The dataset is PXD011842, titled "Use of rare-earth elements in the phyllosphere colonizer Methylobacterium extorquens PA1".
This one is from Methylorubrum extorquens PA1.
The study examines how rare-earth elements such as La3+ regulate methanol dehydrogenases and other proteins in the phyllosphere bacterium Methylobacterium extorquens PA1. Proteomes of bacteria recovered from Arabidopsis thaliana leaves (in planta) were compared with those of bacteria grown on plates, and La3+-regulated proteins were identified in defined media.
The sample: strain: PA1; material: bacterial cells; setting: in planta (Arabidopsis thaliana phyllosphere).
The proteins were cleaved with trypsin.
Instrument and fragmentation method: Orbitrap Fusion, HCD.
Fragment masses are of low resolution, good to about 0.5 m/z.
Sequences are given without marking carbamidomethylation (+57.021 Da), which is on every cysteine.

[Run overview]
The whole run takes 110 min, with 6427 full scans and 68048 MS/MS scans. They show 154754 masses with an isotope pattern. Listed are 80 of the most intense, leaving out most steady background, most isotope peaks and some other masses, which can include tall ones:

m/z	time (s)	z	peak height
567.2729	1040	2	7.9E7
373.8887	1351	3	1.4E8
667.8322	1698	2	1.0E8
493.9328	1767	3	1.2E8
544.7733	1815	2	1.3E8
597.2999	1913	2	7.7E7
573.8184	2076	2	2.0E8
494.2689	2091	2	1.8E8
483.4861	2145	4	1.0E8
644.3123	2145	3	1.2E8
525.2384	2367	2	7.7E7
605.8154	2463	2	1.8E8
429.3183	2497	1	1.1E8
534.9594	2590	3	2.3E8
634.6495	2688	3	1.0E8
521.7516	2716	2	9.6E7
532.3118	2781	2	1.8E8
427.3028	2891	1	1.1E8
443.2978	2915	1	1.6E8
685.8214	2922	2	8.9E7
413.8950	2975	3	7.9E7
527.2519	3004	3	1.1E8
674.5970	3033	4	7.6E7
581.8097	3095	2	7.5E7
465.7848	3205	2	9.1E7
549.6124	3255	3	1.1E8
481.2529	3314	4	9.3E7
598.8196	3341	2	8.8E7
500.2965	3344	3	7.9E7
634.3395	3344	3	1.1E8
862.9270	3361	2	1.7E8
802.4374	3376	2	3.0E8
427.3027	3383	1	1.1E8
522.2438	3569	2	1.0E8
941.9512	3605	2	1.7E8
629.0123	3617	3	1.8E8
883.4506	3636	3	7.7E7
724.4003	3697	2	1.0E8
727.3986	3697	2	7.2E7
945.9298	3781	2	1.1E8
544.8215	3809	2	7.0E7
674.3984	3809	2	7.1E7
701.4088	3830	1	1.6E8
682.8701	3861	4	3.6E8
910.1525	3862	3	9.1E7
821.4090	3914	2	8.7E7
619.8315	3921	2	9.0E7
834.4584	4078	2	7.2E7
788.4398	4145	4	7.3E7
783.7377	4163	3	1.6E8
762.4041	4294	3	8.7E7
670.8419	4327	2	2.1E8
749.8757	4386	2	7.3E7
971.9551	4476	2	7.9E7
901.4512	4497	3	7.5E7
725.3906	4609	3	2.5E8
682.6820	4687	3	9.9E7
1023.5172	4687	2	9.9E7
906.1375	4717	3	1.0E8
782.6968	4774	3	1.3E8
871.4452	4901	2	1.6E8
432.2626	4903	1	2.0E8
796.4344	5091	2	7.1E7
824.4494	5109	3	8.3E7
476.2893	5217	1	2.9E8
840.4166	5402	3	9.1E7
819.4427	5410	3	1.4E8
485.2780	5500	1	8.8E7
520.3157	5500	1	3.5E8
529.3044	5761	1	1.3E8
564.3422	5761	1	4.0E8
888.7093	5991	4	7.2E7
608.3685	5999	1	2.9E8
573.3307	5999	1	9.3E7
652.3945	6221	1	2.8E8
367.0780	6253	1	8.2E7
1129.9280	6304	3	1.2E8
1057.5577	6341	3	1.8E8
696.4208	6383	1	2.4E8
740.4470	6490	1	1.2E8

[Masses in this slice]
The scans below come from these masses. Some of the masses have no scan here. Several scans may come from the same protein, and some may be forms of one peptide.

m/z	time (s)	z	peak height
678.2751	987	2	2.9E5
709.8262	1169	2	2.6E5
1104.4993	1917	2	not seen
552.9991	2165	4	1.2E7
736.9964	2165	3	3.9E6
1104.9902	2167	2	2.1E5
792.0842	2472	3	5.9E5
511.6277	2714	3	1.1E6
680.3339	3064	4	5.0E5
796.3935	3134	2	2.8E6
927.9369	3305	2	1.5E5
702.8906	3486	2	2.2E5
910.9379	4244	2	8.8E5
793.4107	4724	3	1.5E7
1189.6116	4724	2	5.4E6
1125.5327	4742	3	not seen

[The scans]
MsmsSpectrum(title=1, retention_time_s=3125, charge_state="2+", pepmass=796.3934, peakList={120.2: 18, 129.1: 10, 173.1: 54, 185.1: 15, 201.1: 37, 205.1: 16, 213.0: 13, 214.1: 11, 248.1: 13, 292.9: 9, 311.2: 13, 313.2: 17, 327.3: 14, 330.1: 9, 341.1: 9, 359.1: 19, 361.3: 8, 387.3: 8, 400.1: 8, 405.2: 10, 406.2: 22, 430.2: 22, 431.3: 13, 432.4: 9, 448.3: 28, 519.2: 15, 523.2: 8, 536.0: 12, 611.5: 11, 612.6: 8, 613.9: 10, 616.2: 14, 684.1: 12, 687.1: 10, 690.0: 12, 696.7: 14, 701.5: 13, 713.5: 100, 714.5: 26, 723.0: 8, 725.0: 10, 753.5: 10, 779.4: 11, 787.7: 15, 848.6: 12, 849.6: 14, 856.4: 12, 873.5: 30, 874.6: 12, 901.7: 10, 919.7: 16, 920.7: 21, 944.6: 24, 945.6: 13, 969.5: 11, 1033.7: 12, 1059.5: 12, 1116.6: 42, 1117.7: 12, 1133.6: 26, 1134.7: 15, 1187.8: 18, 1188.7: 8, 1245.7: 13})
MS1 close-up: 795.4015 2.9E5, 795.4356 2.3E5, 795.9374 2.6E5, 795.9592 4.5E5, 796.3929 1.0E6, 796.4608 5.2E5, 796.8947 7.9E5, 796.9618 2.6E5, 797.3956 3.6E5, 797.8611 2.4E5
Labelled peaks:
y7	713.5
a2	173.1
y11	1116.6
b2	201.1
y8	873.5
a5	448.3
y7 isotope	714.5
y9	944.6
y4	406.2
y12	1187.8
F immonium	120.2
p-H2O^2	787.7
y5	519.2
y6	616.2
b8-H2O	701.5
y2	248.1
y9 isotope	945.6
y8 isotope	874.6
y11 isotope	1117.7
y10	1059.5
y8-NH3	856.4
b4	405.2
y1-H2O	129.1
b3-H2O	330.1
b4-H2O	387.3
y12 isotope	1188.7
Best match: TVFGAGDACPPISATK (99%)
From: 3-oxoacyl-[acyl-carrier-protein] synthase 1 (BK022_06490, A0A1S1P8F4, Methylorubrum extorquens)

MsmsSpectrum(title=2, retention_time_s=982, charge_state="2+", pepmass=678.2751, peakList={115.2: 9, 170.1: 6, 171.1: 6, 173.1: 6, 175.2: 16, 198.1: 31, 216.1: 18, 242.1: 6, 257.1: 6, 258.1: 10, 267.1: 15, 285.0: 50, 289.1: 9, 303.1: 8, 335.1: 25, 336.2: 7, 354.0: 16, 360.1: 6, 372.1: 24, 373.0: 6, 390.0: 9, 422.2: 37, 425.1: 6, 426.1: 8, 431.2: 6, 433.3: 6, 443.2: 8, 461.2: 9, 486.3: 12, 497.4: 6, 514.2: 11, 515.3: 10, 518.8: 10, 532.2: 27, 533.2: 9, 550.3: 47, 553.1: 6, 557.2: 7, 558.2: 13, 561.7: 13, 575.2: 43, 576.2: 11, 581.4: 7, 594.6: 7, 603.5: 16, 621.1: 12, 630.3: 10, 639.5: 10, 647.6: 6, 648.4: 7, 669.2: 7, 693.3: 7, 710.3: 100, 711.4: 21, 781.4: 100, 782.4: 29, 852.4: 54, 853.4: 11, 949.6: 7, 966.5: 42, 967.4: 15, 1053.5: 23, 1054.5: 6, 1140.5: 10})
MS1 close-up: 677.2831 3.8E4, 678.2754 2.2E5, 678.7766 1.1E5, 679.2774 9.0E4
Labelled peaks:
y5	710.3
y6	781.4
y7	852.4
y4	550.3
b6	575.2
y8	966.5
y3	422.2
b2-H2O	198.1
y6 isotope	782.4
y4-H2O	532.2
y2	335.1
b4-H2O	372.1
y9	1053.5
y5 isotope	711.4
b2	216.1
y1	175.2
y8 isotope	967.4
y10-H2O^2	561.7
b6-NH3	558.2
b5-H2O	486.3
b6 isotope	576.2
y7 isotope	853.4
y10	1140.5
b1	115.2
b3	303.1
b6-H2O	557.2
y5-NH3	693.3
y9 isotope	1054.5
b4-H2O isotope	373.0
Best match: (carb)-ATSSNAACQSCR (90%)
From: Uncharacterized protein (BK022_23385, A0A1S1P0S4, Methylorubrum extorquens)

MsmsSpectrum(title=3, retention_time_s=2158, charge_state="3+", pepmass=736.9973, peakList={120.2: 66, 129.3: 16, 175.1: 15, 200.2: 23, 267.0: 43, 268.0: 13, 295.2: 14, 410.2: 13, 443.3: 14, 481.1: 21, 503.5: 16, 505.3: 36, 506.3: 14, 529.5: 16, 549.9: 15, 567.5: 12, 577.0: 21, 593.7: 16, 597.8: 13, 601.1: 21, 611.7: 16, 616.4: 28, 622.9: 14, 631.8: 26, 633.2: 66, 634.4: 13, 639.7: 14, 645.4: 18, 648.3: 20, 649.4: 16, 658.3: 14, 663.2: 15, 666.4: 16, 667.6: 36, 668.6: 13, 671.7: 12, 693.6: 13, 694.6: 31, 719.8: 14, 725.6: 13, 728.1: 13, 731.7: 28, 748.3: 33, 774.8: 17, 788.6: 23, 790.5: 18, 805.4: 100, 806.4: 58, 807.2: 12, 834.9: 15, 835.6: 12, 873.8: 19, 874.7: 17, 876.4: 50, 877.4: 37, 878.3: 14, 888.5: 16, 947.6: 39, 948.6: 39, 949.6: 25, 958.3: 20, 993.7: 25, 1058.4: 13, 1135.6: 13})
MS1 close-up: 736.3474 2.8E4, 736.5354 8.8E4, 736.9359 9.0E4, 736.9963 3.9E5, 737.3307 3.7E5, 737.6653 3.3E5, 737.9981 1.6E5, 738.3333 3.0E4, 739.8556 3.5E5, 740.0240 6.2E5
Labelled peaks:
y7	805.4
y5	633.2
F immonium	120.2
y7 isotope	806.4
y8	876.4
y9	947.6
y4	505.3
b12^2	667.6
y6	748.3
b11^2	631.8
b6	790.5
y15^2	774.8
y1	175.1
b12-H2O^2	658.3
b11-H2O^2	622.9
y4 isotope	506.3
b2	295.2
y5 isotope	634.4
b3	410.2
Best match: FFDDHKTN(deam)GAQAAGDQGLCR (95%)
From: Uncharacterized protein (BK022_23385, A0A1S1P0S4, Methylorubrum extorquens)

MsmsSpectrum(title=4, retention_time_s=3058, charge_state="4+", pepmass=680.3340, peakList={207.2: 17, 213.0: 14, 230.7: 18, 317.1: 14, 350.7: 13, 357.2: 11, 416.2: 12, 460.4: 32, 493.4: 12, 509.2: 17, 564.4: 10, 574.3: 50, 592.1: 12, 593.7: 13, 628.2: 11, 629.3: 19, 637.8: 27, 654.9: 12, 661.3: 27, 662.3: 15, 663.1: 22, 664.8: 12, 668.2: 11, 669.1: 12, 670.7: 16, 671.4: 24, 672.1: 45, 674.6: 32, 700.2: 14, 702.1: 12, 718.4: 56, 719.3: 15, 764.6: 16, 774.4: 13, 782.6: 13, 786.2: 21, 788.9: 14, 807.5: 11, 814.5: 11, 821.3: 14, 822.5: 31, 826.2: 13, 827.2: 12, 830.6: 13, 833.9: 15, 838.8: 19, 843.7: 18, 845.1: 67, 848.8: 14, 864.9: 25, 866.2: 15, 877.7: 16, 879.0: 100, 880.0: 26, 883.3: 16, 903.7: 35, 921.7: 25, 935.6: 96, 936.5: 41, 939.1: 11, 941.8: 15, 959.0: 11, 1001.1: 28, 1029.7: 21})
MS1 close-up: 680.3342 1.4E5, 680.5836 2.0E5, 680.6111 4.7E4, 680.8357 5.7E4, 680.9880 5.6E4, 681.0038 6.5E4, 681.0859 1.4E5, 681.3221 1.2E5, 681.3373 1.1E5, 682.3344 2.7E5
Labelled peaks:
b16^2	879.0
b17^2	935.6
y24^3	845.1
y8	718.4
y6	574.3
y4	460.4
b15^2	822.5
b18^2	1001.1
y7	661.3
b19^2	1029.7
y7 isotope	662.3
y8 isotope	719.3
b4	357.2
Best match: DAGLEEREISNDRTGIIMGSGGPSTR (99%)
From: 3-oxoacyl-[acyl-carrier-protein] synthase 1 (BK022_06490, A0A1S1P8F4, Methylorubrum extorquens)

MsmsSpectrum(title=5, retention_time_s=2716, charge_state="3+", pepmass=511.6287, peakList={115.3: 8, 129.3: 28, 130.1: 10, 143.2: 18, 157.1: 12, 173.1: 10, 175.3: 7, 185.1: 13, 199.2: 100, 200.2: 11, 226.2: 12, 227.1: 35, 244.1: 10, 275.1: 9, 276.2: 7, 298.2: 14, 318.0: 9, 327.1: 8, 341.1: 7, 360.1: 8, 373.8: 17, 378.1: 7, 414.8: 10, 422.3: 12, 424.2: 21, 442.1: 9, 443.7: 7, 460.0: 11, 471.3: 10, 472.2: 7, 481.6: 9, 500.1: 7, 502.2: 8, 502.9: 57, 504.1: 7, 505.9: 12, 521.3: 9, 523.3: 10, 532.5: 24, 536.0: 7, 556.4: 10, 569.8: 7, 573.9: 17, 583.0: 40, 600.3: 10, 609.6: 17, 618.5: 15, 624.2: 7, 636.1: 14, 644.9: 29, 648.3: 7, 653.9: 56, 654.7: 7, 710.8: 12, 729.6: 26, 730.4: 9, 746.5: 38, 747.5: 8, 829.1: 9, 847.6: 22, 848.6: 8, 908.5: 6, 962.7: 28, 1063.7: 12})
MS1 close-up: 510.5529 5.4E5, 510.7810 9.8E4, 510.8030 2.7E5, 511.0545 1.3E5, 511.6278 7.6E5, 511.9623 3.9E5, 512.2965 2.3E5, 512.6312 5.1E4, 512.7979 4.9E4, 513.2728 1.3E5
Labelled peaks:
a2	199.2
y12^2	653.9
y10^2	583.0
y6	746.5
b2	227.1
y12-H2O^2	644.9
y8	962.7
y9^2	532.5
y7	847.6
y7^2	424.2
y6^2	373.8
y10-H2O^2	573.9
y11^2	618.5
b3	298.2
y9	1063.7
p-H2O^3	505.9
y3	422.3
y13^2	710.8
b11^2	556.4
y9-H2O^2	523.3
y4	521.3
y7 isotope	848.6
y6 isotope	747.5
Best match: LLAATTDTPQVFKK (99%)
From: Catalase (TK0001_5346, A0A2N9AX68, Methylorubrum extorquens)

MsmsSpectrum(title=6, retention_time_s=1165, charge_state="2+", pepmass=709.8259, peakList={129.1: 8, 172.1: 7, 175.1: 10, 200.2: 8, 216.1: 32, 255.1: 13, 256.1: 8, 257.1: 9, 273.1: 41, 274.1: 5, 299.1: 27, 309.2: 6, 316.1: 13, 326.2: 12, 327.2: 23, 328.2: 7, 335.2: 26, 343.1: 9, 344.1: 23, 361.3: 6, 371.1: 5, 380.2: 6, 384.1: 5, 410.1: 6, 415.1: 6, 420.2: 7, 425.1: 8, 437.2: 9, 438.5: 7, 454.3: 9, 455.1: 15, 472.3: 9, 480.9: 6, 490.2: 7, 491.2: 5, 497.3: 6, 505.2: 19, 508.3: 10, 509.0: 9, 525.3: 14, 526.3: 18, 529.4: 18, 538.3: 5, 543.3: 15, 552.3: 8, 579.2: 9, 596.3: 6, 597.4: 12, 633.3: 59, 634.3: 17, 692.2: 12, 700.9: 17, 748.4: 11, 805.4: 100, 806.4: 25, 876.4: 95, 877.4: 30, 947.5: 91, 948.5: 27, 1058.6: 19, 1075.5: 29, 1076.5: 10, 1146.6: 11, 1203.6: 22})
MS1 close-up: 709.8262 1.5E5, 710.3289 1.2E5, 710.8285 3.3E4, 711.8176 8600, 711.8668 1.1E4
Relative to scan 3, the neutral mass is about 790.33 Da lighter. Recurring here: scan 3's y1, y4, y5, y6, y7, y8 and y9.
Labelled peaks:
y7	805.4
y8	876.4
y9	947.5
y5	633.3
b3	273.1
b2	216.1
y8 isotope	877.4
y10	1075.5
y9 isotope	948.5
y2	335.2
y7 isotope	806.4
b4	344.1
b4-NH3	327.2
y12	1203.6
y4	505.2
b6-NH3	526.3
y10-H2O^2	529.4
y5 isotope	634.3
p-H2O^2	700.9
b5-NH3	455.1
b6	543.3
b6-H2O	525.3
a4	316.1
b3-H2O	255.1
b7-NH3	597.4
b4-H2O	326.2
y11	1146.6
y6	748.4
y10 isotope	1076.5
y1	175.1
b5	472.3
b5-H2O	454.3
b7-H2O	596.3
y10^2	538.3
Best match: TNGAQAAGDQGLCR (99%)
From: Uncharacterized protein (BK022_23385, A0A1S1P0S4, Methylorubrum extorquens)

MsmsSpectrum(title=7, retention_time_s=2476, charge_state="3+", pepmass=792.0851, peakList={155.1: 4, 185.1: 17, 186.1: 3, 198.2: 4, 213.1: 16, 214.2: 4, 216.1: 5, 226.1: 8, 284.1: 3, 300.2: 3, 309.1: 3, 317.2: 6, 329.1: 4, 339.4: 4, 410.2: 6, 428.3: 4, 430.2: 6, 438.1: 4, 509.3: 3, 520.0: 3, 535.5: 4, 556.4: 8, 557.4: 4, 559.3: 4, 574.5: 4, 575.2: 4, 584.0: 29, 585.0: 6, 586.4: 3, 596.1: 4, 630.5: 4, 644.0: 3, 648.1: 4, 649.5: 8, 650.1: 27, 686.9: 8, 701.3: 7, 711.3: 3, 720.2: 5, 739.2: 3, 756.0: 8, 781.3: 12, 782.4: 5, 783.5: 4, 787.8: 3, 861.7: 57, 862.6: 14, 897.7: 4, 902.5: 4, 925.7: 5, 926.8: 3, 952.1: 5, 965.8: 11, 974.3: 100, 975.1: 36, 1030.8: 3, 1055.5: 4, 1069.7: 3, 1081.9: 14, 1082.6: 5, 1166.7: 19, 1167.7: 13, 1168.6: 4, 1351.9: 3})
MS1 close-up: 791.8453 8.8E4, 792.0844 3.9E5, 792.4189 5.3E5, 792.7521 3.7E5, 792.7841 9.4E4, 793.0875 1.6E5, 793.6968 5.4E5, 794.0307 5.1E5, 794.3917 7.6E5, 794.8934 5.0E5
Labelled peaks:
y21^2	974.3
y18^2	861.7
y12^2	584.0
y21^3	650.1
y12	1166.7
a2	185.1
b2	213.1
y23^2	1081.9
y12 isotope	1167.7
y7	701.3
b4-H2O	410.2
y4	430.2
y20^2	925.7
y3	329.1
y6	630.5
y5	559.3
b4	428.3
y13^2	648.1
b3	300.2
b17^2	787.8
y11	1069.7
y14	1351.9
Best match: VLSQPGAPDASGKPPATVAAETPGR (99%)
From: Putative peptidoglycan-binding LysM (TK0001_0459, A0A2N9AIC0, Methylorubrum extorquens)

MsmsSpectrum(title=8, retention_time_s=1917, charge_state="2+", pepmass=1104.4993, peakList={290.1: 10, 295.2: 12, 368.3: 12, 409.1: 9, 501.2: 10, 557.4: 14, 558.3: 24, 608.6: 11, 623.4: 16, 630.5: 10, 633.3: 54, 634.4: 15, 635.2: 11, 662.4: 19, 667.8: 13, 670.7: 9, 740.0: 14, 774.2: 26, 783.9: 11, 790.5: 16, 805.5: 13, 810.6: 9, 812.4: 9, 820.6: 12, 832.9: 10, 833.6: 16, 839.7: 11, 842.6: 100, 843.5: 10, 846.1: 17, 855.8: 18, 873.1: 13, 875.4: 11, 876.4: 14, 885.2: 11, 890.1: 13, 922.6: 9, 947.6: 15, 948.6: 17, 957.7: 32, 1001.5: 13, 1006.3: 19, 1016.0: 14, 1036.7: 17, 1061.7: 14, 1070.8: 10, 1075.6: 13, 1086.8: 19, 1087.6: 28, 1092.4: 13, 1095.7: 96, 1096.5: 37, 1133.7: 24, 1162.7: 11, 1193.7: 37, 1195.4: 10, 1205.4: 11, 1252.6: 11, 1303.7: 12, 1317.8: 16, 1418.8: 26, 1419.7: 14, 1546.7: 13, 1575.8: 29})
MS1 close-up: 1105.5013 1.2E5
Compared with scan 3, the neutral mass is about 0.99 Da lighter. The peaks in common include that scan's b2, b6, y5, y7, y8 and y9.
Labelled peaks:
y16^2	842.6
p-H2O^2	1095.7
y5	633.3
y18^2	957.7
b15	1575.8
y14	1418.8
y15^2	774.2
b10	1133.7
b5	662.4
b6	790.5
y13	1317.8
y9	947.6
y8	876.4
y14 isotope	1419.7
y7	805.5
y10	1075.6
b2	295.2
Best match: FFDDHKTNGAQAAGDQGLCR (99%)
From: Uncharacterized protein (BK022_23385, A0A1S1P0S4, Methylorubrum extorquens)

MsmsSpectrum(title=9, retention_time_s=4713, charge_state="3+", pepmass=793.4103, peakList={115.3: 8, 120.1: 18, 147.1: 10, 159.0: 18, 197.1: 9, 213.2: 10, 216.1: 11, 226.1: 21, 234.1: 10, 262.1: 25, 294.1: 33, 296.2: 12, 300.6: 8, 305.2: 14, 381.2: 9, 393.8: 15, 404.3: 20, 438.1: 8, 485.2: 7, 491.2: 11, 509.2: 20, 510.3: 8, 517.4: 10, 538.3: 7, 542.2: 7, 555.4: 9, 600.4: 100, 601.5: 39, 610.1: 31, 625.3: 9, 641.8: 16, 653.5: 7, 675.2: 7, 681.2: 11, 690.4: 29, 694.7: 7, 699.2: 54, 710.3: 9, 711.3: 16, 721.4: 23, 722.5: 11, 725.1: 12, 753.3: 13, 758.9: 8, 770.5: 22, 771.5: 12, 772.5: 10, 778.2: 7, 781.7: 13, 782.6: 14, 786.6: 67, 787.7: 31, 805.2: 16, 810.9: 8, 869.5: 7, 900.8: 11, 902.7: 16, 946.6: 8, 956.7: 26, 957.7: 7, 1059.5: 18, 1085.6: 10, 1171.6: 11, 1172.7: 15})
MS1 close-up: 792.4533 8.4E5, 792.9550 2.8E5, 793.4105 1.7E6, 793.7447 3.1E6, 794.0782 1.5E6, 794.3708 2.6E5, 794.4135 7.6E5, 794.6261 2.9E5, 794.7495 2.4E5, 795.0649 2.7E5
Labelled peaks:
y6	600.4
y7	786.6
y13^2	699.2
y6 isotope	601.5
y9	956.7
b2	262.1
b7	770.5
y4	404.3
y20^2	1059.5
F immonium	120.1
W immonium	159.0
y15^2	805.2
y7^2	393.8
y3	305.2
b7-NH3	753.3
b7 isotope	771.5
y2-H2O	216.1
y11	1171.6
y1	147.1
y2 or a2	234.1
b5	555.4
b6-NH3	625.3
b4-H2O	438.1
y6^2	300.6
y9 isotope	957.7
y5-H2O	485.2
b5-NH3	538.3
Best match: FNPPVSQPDPQSQGLWPVVASK (99%)
From: Uncharacterized protein (BK022_23385, A0A1S1P0S4, Methylorubrum extorquens)

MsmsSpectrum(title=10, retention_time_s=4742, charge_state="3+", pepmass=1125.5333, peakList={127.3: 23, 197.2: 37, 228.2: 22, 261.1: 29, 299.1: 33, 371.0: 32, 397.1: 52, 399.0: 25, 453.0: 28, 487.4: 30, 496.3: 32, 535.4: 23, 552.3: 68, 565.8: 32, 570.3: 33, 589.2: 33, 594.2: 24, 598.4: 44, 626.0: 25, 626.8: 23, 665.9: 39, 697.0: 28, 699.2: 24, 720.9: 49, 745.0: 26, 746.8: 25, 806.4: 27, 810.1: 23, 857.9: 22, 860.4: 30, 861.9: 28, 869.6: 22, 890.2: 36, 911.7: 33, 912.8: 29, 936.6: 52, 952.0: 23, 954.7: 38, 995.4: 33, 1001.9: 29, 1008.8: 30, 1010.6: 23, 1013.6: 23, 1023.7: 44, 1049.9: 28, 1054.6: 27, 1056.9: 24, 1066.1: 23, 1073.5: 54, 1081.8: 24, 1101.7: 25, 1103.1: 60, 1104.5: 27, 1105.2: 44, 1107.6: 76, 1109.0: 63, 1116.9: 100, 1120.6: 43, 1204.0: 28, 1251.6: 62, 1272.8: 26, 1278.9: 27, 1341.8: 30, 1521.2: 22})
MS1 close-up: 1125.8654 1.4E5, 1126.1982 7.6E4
Labelled peaks: none made
Best match: unidentified

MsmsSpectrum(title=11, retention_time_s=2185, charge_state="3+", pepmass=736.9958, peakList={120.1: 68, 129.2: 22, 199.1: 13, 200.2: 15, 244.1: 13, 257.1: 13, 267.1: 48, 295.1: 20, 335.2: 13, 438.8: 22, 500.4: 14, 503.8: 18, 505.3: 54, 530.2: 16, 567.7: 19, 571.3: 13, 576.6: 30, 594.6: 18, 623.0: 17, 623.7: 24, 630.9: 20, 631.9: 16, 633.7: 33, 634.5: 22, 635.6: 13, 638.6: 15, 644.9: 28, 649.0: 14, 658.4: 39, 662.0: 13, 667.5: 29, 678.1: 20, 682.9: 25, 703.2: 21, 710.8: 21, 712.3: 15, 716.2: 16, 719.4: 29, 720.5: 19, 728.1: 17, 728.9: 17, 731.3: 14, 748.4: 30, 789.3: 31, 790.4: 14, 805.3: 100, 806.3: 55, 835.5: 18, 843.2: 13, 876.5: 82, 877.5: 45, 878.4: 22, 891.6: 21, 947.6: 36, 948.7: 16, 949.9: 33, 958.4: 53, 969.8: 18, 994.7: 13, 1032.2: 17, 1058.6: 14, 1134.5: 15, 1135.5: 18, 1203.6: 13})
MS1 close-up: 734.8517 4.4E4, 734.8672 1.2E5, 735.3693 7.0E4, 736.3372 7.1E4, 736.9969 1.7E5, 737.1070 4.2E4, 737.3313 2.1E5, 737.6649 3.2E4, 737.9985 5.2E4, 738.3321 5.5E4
The same precursor as scan 3 and at about the same time. Recurring here: scan 3's b2, b12^2, y4, y6, y7, y8 and y9.
Labelled peaks:
y7	805.3
y8	876.5
F immonium	120.1
y7 isotope	806.3
y4	505.3
y18^2	958.4
a2	267.1
y8 isotope	877.5
b12-H2O^2	658.4
y9	947.6
b15^2	789.3
y6	748.4
b12^2	667.5
y8^2	438.8
b13^2	703.2
b7 or y17-H2O^2	891.6
b2	295.1
b10^2	567.7
b8^2	503.8
b11-H2O^2	623.0
y9 isotope	948.7
b10	1134.5
y12	1203.6
y16^2	843.2
y2	335.2
Best match: FFDDHKTN(deam)GAQAAGDQGLCR (95%)
From: Uncharacterized protein (BK022_23385, A0A1S1P0S4, Methylorubrum extorquens)

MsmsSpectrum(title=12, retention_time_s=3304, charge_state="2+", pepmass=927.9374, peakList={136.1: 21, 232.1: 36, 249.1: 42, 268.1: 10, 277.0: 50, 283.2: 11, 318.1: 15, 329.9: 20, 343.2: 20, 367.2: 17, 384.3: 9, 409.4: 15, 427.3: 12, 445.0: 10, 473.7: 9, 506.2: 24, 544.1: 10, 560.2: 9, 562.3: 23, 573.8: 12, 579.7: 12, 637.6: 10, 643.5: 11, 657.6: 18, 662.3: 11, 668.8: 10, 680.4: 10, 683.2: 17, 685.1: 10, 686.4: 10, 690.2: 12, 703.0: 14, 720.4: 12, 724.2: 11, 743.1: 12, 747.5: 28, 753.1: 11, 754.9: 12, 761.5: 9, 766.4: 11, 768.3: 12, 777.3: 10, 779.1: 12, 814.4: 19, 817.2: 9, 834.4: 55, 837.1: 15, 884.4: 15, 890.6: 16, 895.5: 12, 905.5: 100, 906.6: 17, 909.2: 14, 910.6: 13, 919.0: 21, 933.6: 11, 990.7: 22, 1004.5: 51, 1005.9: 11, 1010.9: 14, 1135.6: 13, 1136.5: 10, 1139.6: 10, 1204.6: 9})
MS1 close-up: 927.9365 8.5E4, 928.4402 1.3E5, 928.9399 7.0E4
Labelled peaks:
y10	905.5
y9	834.4
y11	1004.5
b2	277.0
a2	249.1
y2	232.1
y8	747.5
y6	562.3
p-H2O^2	919.0
Y immonium	136.1
y10 isotope	906.6
y12	1135.6
b6	720.4
y7	690.2
b8-NH3	933.6
y12 isotope	1136.5
Best match: LYLNDTMVASGQSGADGR (99%)
From: Putative peptidoglycan-binding LysM (TK0001_0459, A0A2N9AIC0, Methylorubrum extorquens)

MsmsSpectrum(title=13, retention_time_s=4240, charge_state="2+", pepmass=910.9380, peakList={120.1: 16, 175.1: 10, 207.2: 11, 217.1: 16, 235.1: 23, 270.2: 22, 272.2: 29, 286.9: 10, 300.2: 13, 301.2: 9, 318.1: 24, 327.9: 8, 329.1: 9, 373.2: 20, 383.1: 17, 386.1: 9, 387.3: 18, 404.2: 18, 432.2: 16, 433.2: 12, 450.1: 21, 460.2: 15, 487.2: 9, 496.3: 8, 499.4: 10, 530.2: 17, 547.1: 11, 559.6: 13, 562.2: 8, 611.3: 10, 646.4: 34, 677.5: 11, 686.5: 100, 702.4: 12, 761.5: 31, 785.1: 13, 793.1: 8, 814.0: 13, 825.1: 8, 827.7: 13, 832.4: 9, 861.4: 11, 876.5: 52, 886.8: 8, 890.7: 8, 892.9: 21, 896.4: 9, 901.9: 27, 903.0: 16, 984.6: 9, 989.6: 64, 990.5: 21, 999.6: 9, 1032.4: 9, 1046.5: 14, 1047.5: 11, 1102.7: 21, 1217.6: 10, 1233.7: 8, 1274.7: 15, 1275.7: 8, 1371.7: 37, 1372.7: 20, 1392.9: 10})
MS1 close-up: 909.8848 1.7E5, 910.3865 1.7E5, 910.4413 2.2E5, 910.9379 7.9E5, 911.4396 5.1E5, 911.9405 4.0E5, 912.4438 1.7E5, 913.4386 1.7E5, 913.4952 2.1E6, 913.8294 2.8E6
Labelled peaks:
y13^2	686.5
y9	989.6
y8	876.5
y13	1371.7
y6	646.4
y7	761.5
y2	272.2
p-H2O^2	901.9
b3-H2O	318.1
b2	235.1
y9 isotope	990.5
b4	450.1
y10	1102.7
y3	373.2
y13 isotope	1372.7
b5-NH3	530.2
b2-H2O	217.1
b4-H2O	432.2
y4	460.2
y12	1274.7
b7-NH3	702.4
b5	547.1
a2	207.2
y11	1217.6
y1	175.1
b8	832.4
y12 isotope	1275.7
Best match: FSTNPGDILDDSVSTPR (99%)
From: Catalase (TK0001_5346, A0A2N9AX68, Methylorubrum extorquens)

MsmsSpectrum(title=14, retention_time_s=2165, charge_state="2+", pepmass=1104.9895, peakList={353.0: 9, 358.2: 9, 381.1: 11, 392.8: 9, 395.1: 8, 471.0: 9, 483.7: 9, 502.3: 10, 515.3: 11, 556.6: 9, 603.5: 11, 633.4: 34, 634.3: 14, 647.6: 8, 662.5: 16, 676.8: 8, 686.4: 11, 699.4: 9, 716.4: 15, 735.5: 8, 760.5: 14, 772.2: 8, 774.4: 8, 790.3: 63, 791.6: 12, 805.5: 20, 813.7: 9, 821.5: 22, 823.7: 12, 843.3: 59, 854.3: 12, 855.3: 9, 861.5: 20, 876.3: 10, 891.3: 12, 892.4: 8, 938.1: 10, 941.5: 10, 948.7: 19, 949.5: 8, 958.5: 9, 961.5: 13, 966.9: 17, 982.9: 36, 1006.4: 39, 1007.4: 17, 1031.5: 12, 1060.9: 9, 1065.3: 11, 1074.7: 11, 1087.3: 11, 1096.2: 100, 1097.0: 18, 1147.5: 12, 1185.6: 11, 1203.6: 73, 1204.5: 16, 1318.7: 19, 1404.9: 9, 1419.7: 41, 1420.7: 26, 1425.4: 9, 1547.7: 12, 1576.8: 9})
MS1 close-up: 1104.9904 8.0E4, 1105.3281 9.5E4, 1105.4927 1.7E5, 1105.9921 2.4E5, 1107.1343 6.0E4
Same neutral mass as scan 11, in a different charge state and at about the same time. The peaks in common include scan 11's y7, y8, y12 and y16^2.
Labelled peaks:
p-H2O^2	1096.2
y12	1203.6
b6	790.3
y16^2	843.3
y14	1419.7
b8	1006.4
y5	633.4
y14 isotope	1420.7
y7	805.5
y13	1318.7
b8 isotope	1007.4
b5	662.5
y12 isotope	1204.5
b7	891.3
y19^2	1031.5
y15	1547.7
y12-H2O	1185.6
y8	876.3
b18^2	938.1
b15	1576.8
b13	1404.9
b7 isotope	892.4
y15^2	774.4
Best match: FFDDHKTN(deam)GAQAAGDQGLCR (95%)
From: Uncharacterized protein (BK022_23385, A0A1S1P0S4, Methylorubrum extorquens)

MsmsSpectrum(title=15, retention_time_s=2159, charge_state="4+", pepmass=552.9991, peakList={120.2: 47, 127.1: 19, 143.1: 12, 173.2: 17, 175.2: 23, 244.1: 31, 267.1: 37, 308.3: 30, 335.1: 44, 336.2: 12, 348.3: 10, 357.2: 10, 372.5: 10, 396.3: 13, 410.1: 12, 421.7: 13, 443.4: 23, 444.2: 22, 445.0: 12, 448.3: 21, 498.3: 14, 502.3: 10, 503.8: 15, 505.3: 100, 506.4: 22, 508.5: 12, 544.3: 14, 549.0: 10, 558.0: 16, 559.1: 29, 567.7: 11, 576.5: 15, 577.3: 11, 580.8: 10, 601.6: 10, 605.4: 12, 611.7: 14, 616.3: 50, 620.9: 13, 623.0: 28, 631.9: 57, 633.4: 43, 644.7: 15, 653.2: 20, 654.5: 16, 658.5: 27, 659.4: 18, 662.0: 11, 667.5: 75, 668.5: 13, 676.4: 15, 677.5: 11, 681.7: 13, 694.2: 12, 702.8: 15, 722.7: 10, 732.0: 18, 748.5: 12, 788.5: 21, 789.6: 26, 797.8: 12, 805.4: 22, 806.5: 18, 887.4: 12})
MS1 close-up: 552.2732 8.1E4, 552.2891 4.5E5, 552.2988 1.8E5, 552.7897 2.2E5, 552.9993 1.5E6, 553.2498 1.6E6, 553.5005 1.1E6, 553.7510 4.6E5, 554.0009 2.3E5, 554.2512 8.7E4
The same neutral mass as scan 11, in a different charge state and at about the same time. Recurring here: that scan's b8^2, b12^2, b13^2, y2, y4 and y7.
Labelled peaks:
y4	505.3
b12^2	667.5
b11^2	631.9
y5-NH3	616.3
F immonium	120.2
y2	335.1
y5	633.4
a2	267.1
y1	175.2
y4 isotope	506.4
y7	805.4
y3	448.3
b8^2	503.8
b13^2	702.8
Best match: FFDDHKTN(deam)GAQAAGDQGLCR (85%)
From: Uncharacterized protein (BK022_23385, A0A1S1P0S4, Methylorubrum extorquens)

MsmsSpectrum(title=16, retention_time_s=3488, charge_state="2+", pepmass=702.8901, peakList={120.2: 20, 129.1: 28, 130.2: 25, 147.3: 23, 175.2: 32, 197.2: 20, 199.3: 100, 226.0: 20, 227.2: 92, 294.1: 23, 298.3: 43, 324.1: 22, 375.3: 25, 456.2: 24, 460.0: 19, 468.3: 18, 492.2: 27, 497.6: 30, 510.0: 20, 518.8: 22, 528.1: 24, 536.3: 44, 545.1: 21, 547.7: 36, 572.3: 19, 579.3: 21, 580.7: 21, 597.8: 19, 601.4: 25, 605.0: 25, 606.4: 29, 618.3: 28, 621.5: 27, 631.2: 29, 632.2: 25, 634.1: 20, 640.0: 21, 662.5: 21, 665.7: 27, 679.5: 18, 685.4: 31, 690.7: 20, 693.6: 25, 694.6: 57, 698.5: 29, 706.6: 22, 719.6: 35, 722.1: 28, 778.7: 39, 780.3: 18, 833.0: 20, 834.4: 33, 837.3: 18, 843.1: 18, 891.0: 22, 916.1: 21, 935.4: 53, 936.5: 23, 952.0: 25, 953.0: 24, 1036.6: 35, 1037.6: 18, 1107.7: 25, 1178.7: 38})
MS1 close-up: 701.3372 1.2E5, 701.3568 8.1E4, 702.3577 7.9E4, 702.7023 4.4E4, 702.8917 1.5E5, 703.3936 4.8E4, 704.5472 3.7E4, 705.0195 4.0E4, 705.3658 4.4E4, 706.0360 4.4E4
Against scan 5, the neutral mass is about 128.10 Da lighter. Shared peaks include scan 5's b2 and b3. Moved by the same mass: that scan's y3 to 294.1 (y2 here), y6 to 618.3 (y5 here), y7 to 719.6 (y6 here), y8 to 834.4 (y7 here), y9 to 935.4 (y8 here).
Labelled peaks:
a2	199.3
b2	227.2
y8	935.4
b3	298.3
y11	1178.7
y6	719.6
y9	1036.6
y7	834.4
y5	618.3
y1-H2O	129.1
y3-H2O	375.3
y10	1107.7
y5-NH3	601.4
y8 isotope	936.5
y1	147.3
y2	294.1
y9^2	518.8
F immonium	120.2
y8^2	468.3
y9 isotope	1037.6
Best match: LLAATTDTPQVFK (99%)
From: Catalase (TK0001_5346, A0A2N9AX68, Methylorubrum extorquens)

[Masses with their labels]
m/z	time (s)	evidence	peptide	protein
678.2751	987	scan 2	(carb)-ATSSNAACQSCR	Uncharacterized protein (A0A1S1P0S4)
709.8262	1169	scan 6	TNGAQAAGDQGLCR	Uncharacterized protein (A0A1S1P0S4)
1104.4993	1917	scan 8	FFDDHKTNGAQAAGDQGLCR	Uncharacterized protein (A0A1S1P0S4)
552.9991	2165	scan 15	FFDDHKTN(deam)GAQAAGDQGLCR	Uncharacterized protein (A0A1S1P0S4)
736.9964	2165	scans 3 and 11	FFDDHKTN(deam)GAQAAGDQGLCR	Uncharacterized protein (A0A1S1P0S4)
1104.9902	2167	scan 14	FFDDHKTN(deam)GAQAAGDQGLCR	Uncharacterized protein (A0A1S1P0S4)
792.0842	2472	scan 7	VLSQPGAPDASGKPPATVAAETPGR	Putative peptidoglycan-binding LysM (A0A2N9AIC0)
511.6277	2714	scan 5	LLAATTDTPQVFKK	Catalase (A0A2N9AX68)
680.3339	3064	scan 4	DAGLEEREISNDRTGIIMGSGGPSTR	3-oxoacyl-[acyl-carrier-protein] synthase 1 (A0A1S1P8F4)
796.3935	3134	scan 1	TVFGAGDACPPISATK	3-oxoacyl-[acyl-carrier-protein] synthase 1 (A0A1S1P8F4)
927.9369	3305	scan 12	LYLNDTMVASGQSGADGR	Putative peptidoglycan-binding LysM (A0A2N9AIC0)
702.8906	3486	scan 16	LLAATTDTPQVFK	Catalase (A0A2N9AX68)
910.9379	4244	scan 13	FSTNPGDILDDSVSTPR	Catalase (A0A2N9AX68)
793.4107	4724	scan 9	FNPPVSQPDPQSQGLWPVVASK	Uncharacterized protein (A0A1S1P0S4)
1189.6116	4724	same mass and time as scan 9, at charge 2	FNPPVSQPDPQSQGLWPVVASK	Uncharacterized protein (A0A1S1P0S4)
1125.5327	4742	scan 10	unknown	-

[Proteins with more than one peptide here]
- Scans 1 and 4: 2 peptides of 3-oxoacyl-[acyl-carrier-protein] synthase 1 (BK022_06490, A0A1S1P8F4, Methylorubrum extorquens). These scans cover residues 85-110 and 314-329 of its 408 residues.
- Scans 2, 3, 6, 8, 9, 11, 14 and 15: 4 peptides of Uncharacterized protein (BK022_23385, A0A1S1P0S4, Methylorubrum extorquens). These scans cover residues 2-55 of its 69 residues.
- Scans 5, 13 and 16: 3 peptides of Catalase (TK0001_5346, A0A2N9AX68, Methylorubrum extorquens). These scans cover residues 88-104 and 150-163 of its 364 residues.
- Scans 7 and 12: 2 peptides of Putative peptidoglycan-binding LysM (TK0001_0459, A0A2N9AIC0, Methylorubrum extorquens). These scans cover residues 204-228 and 279-296 of its 511 residues.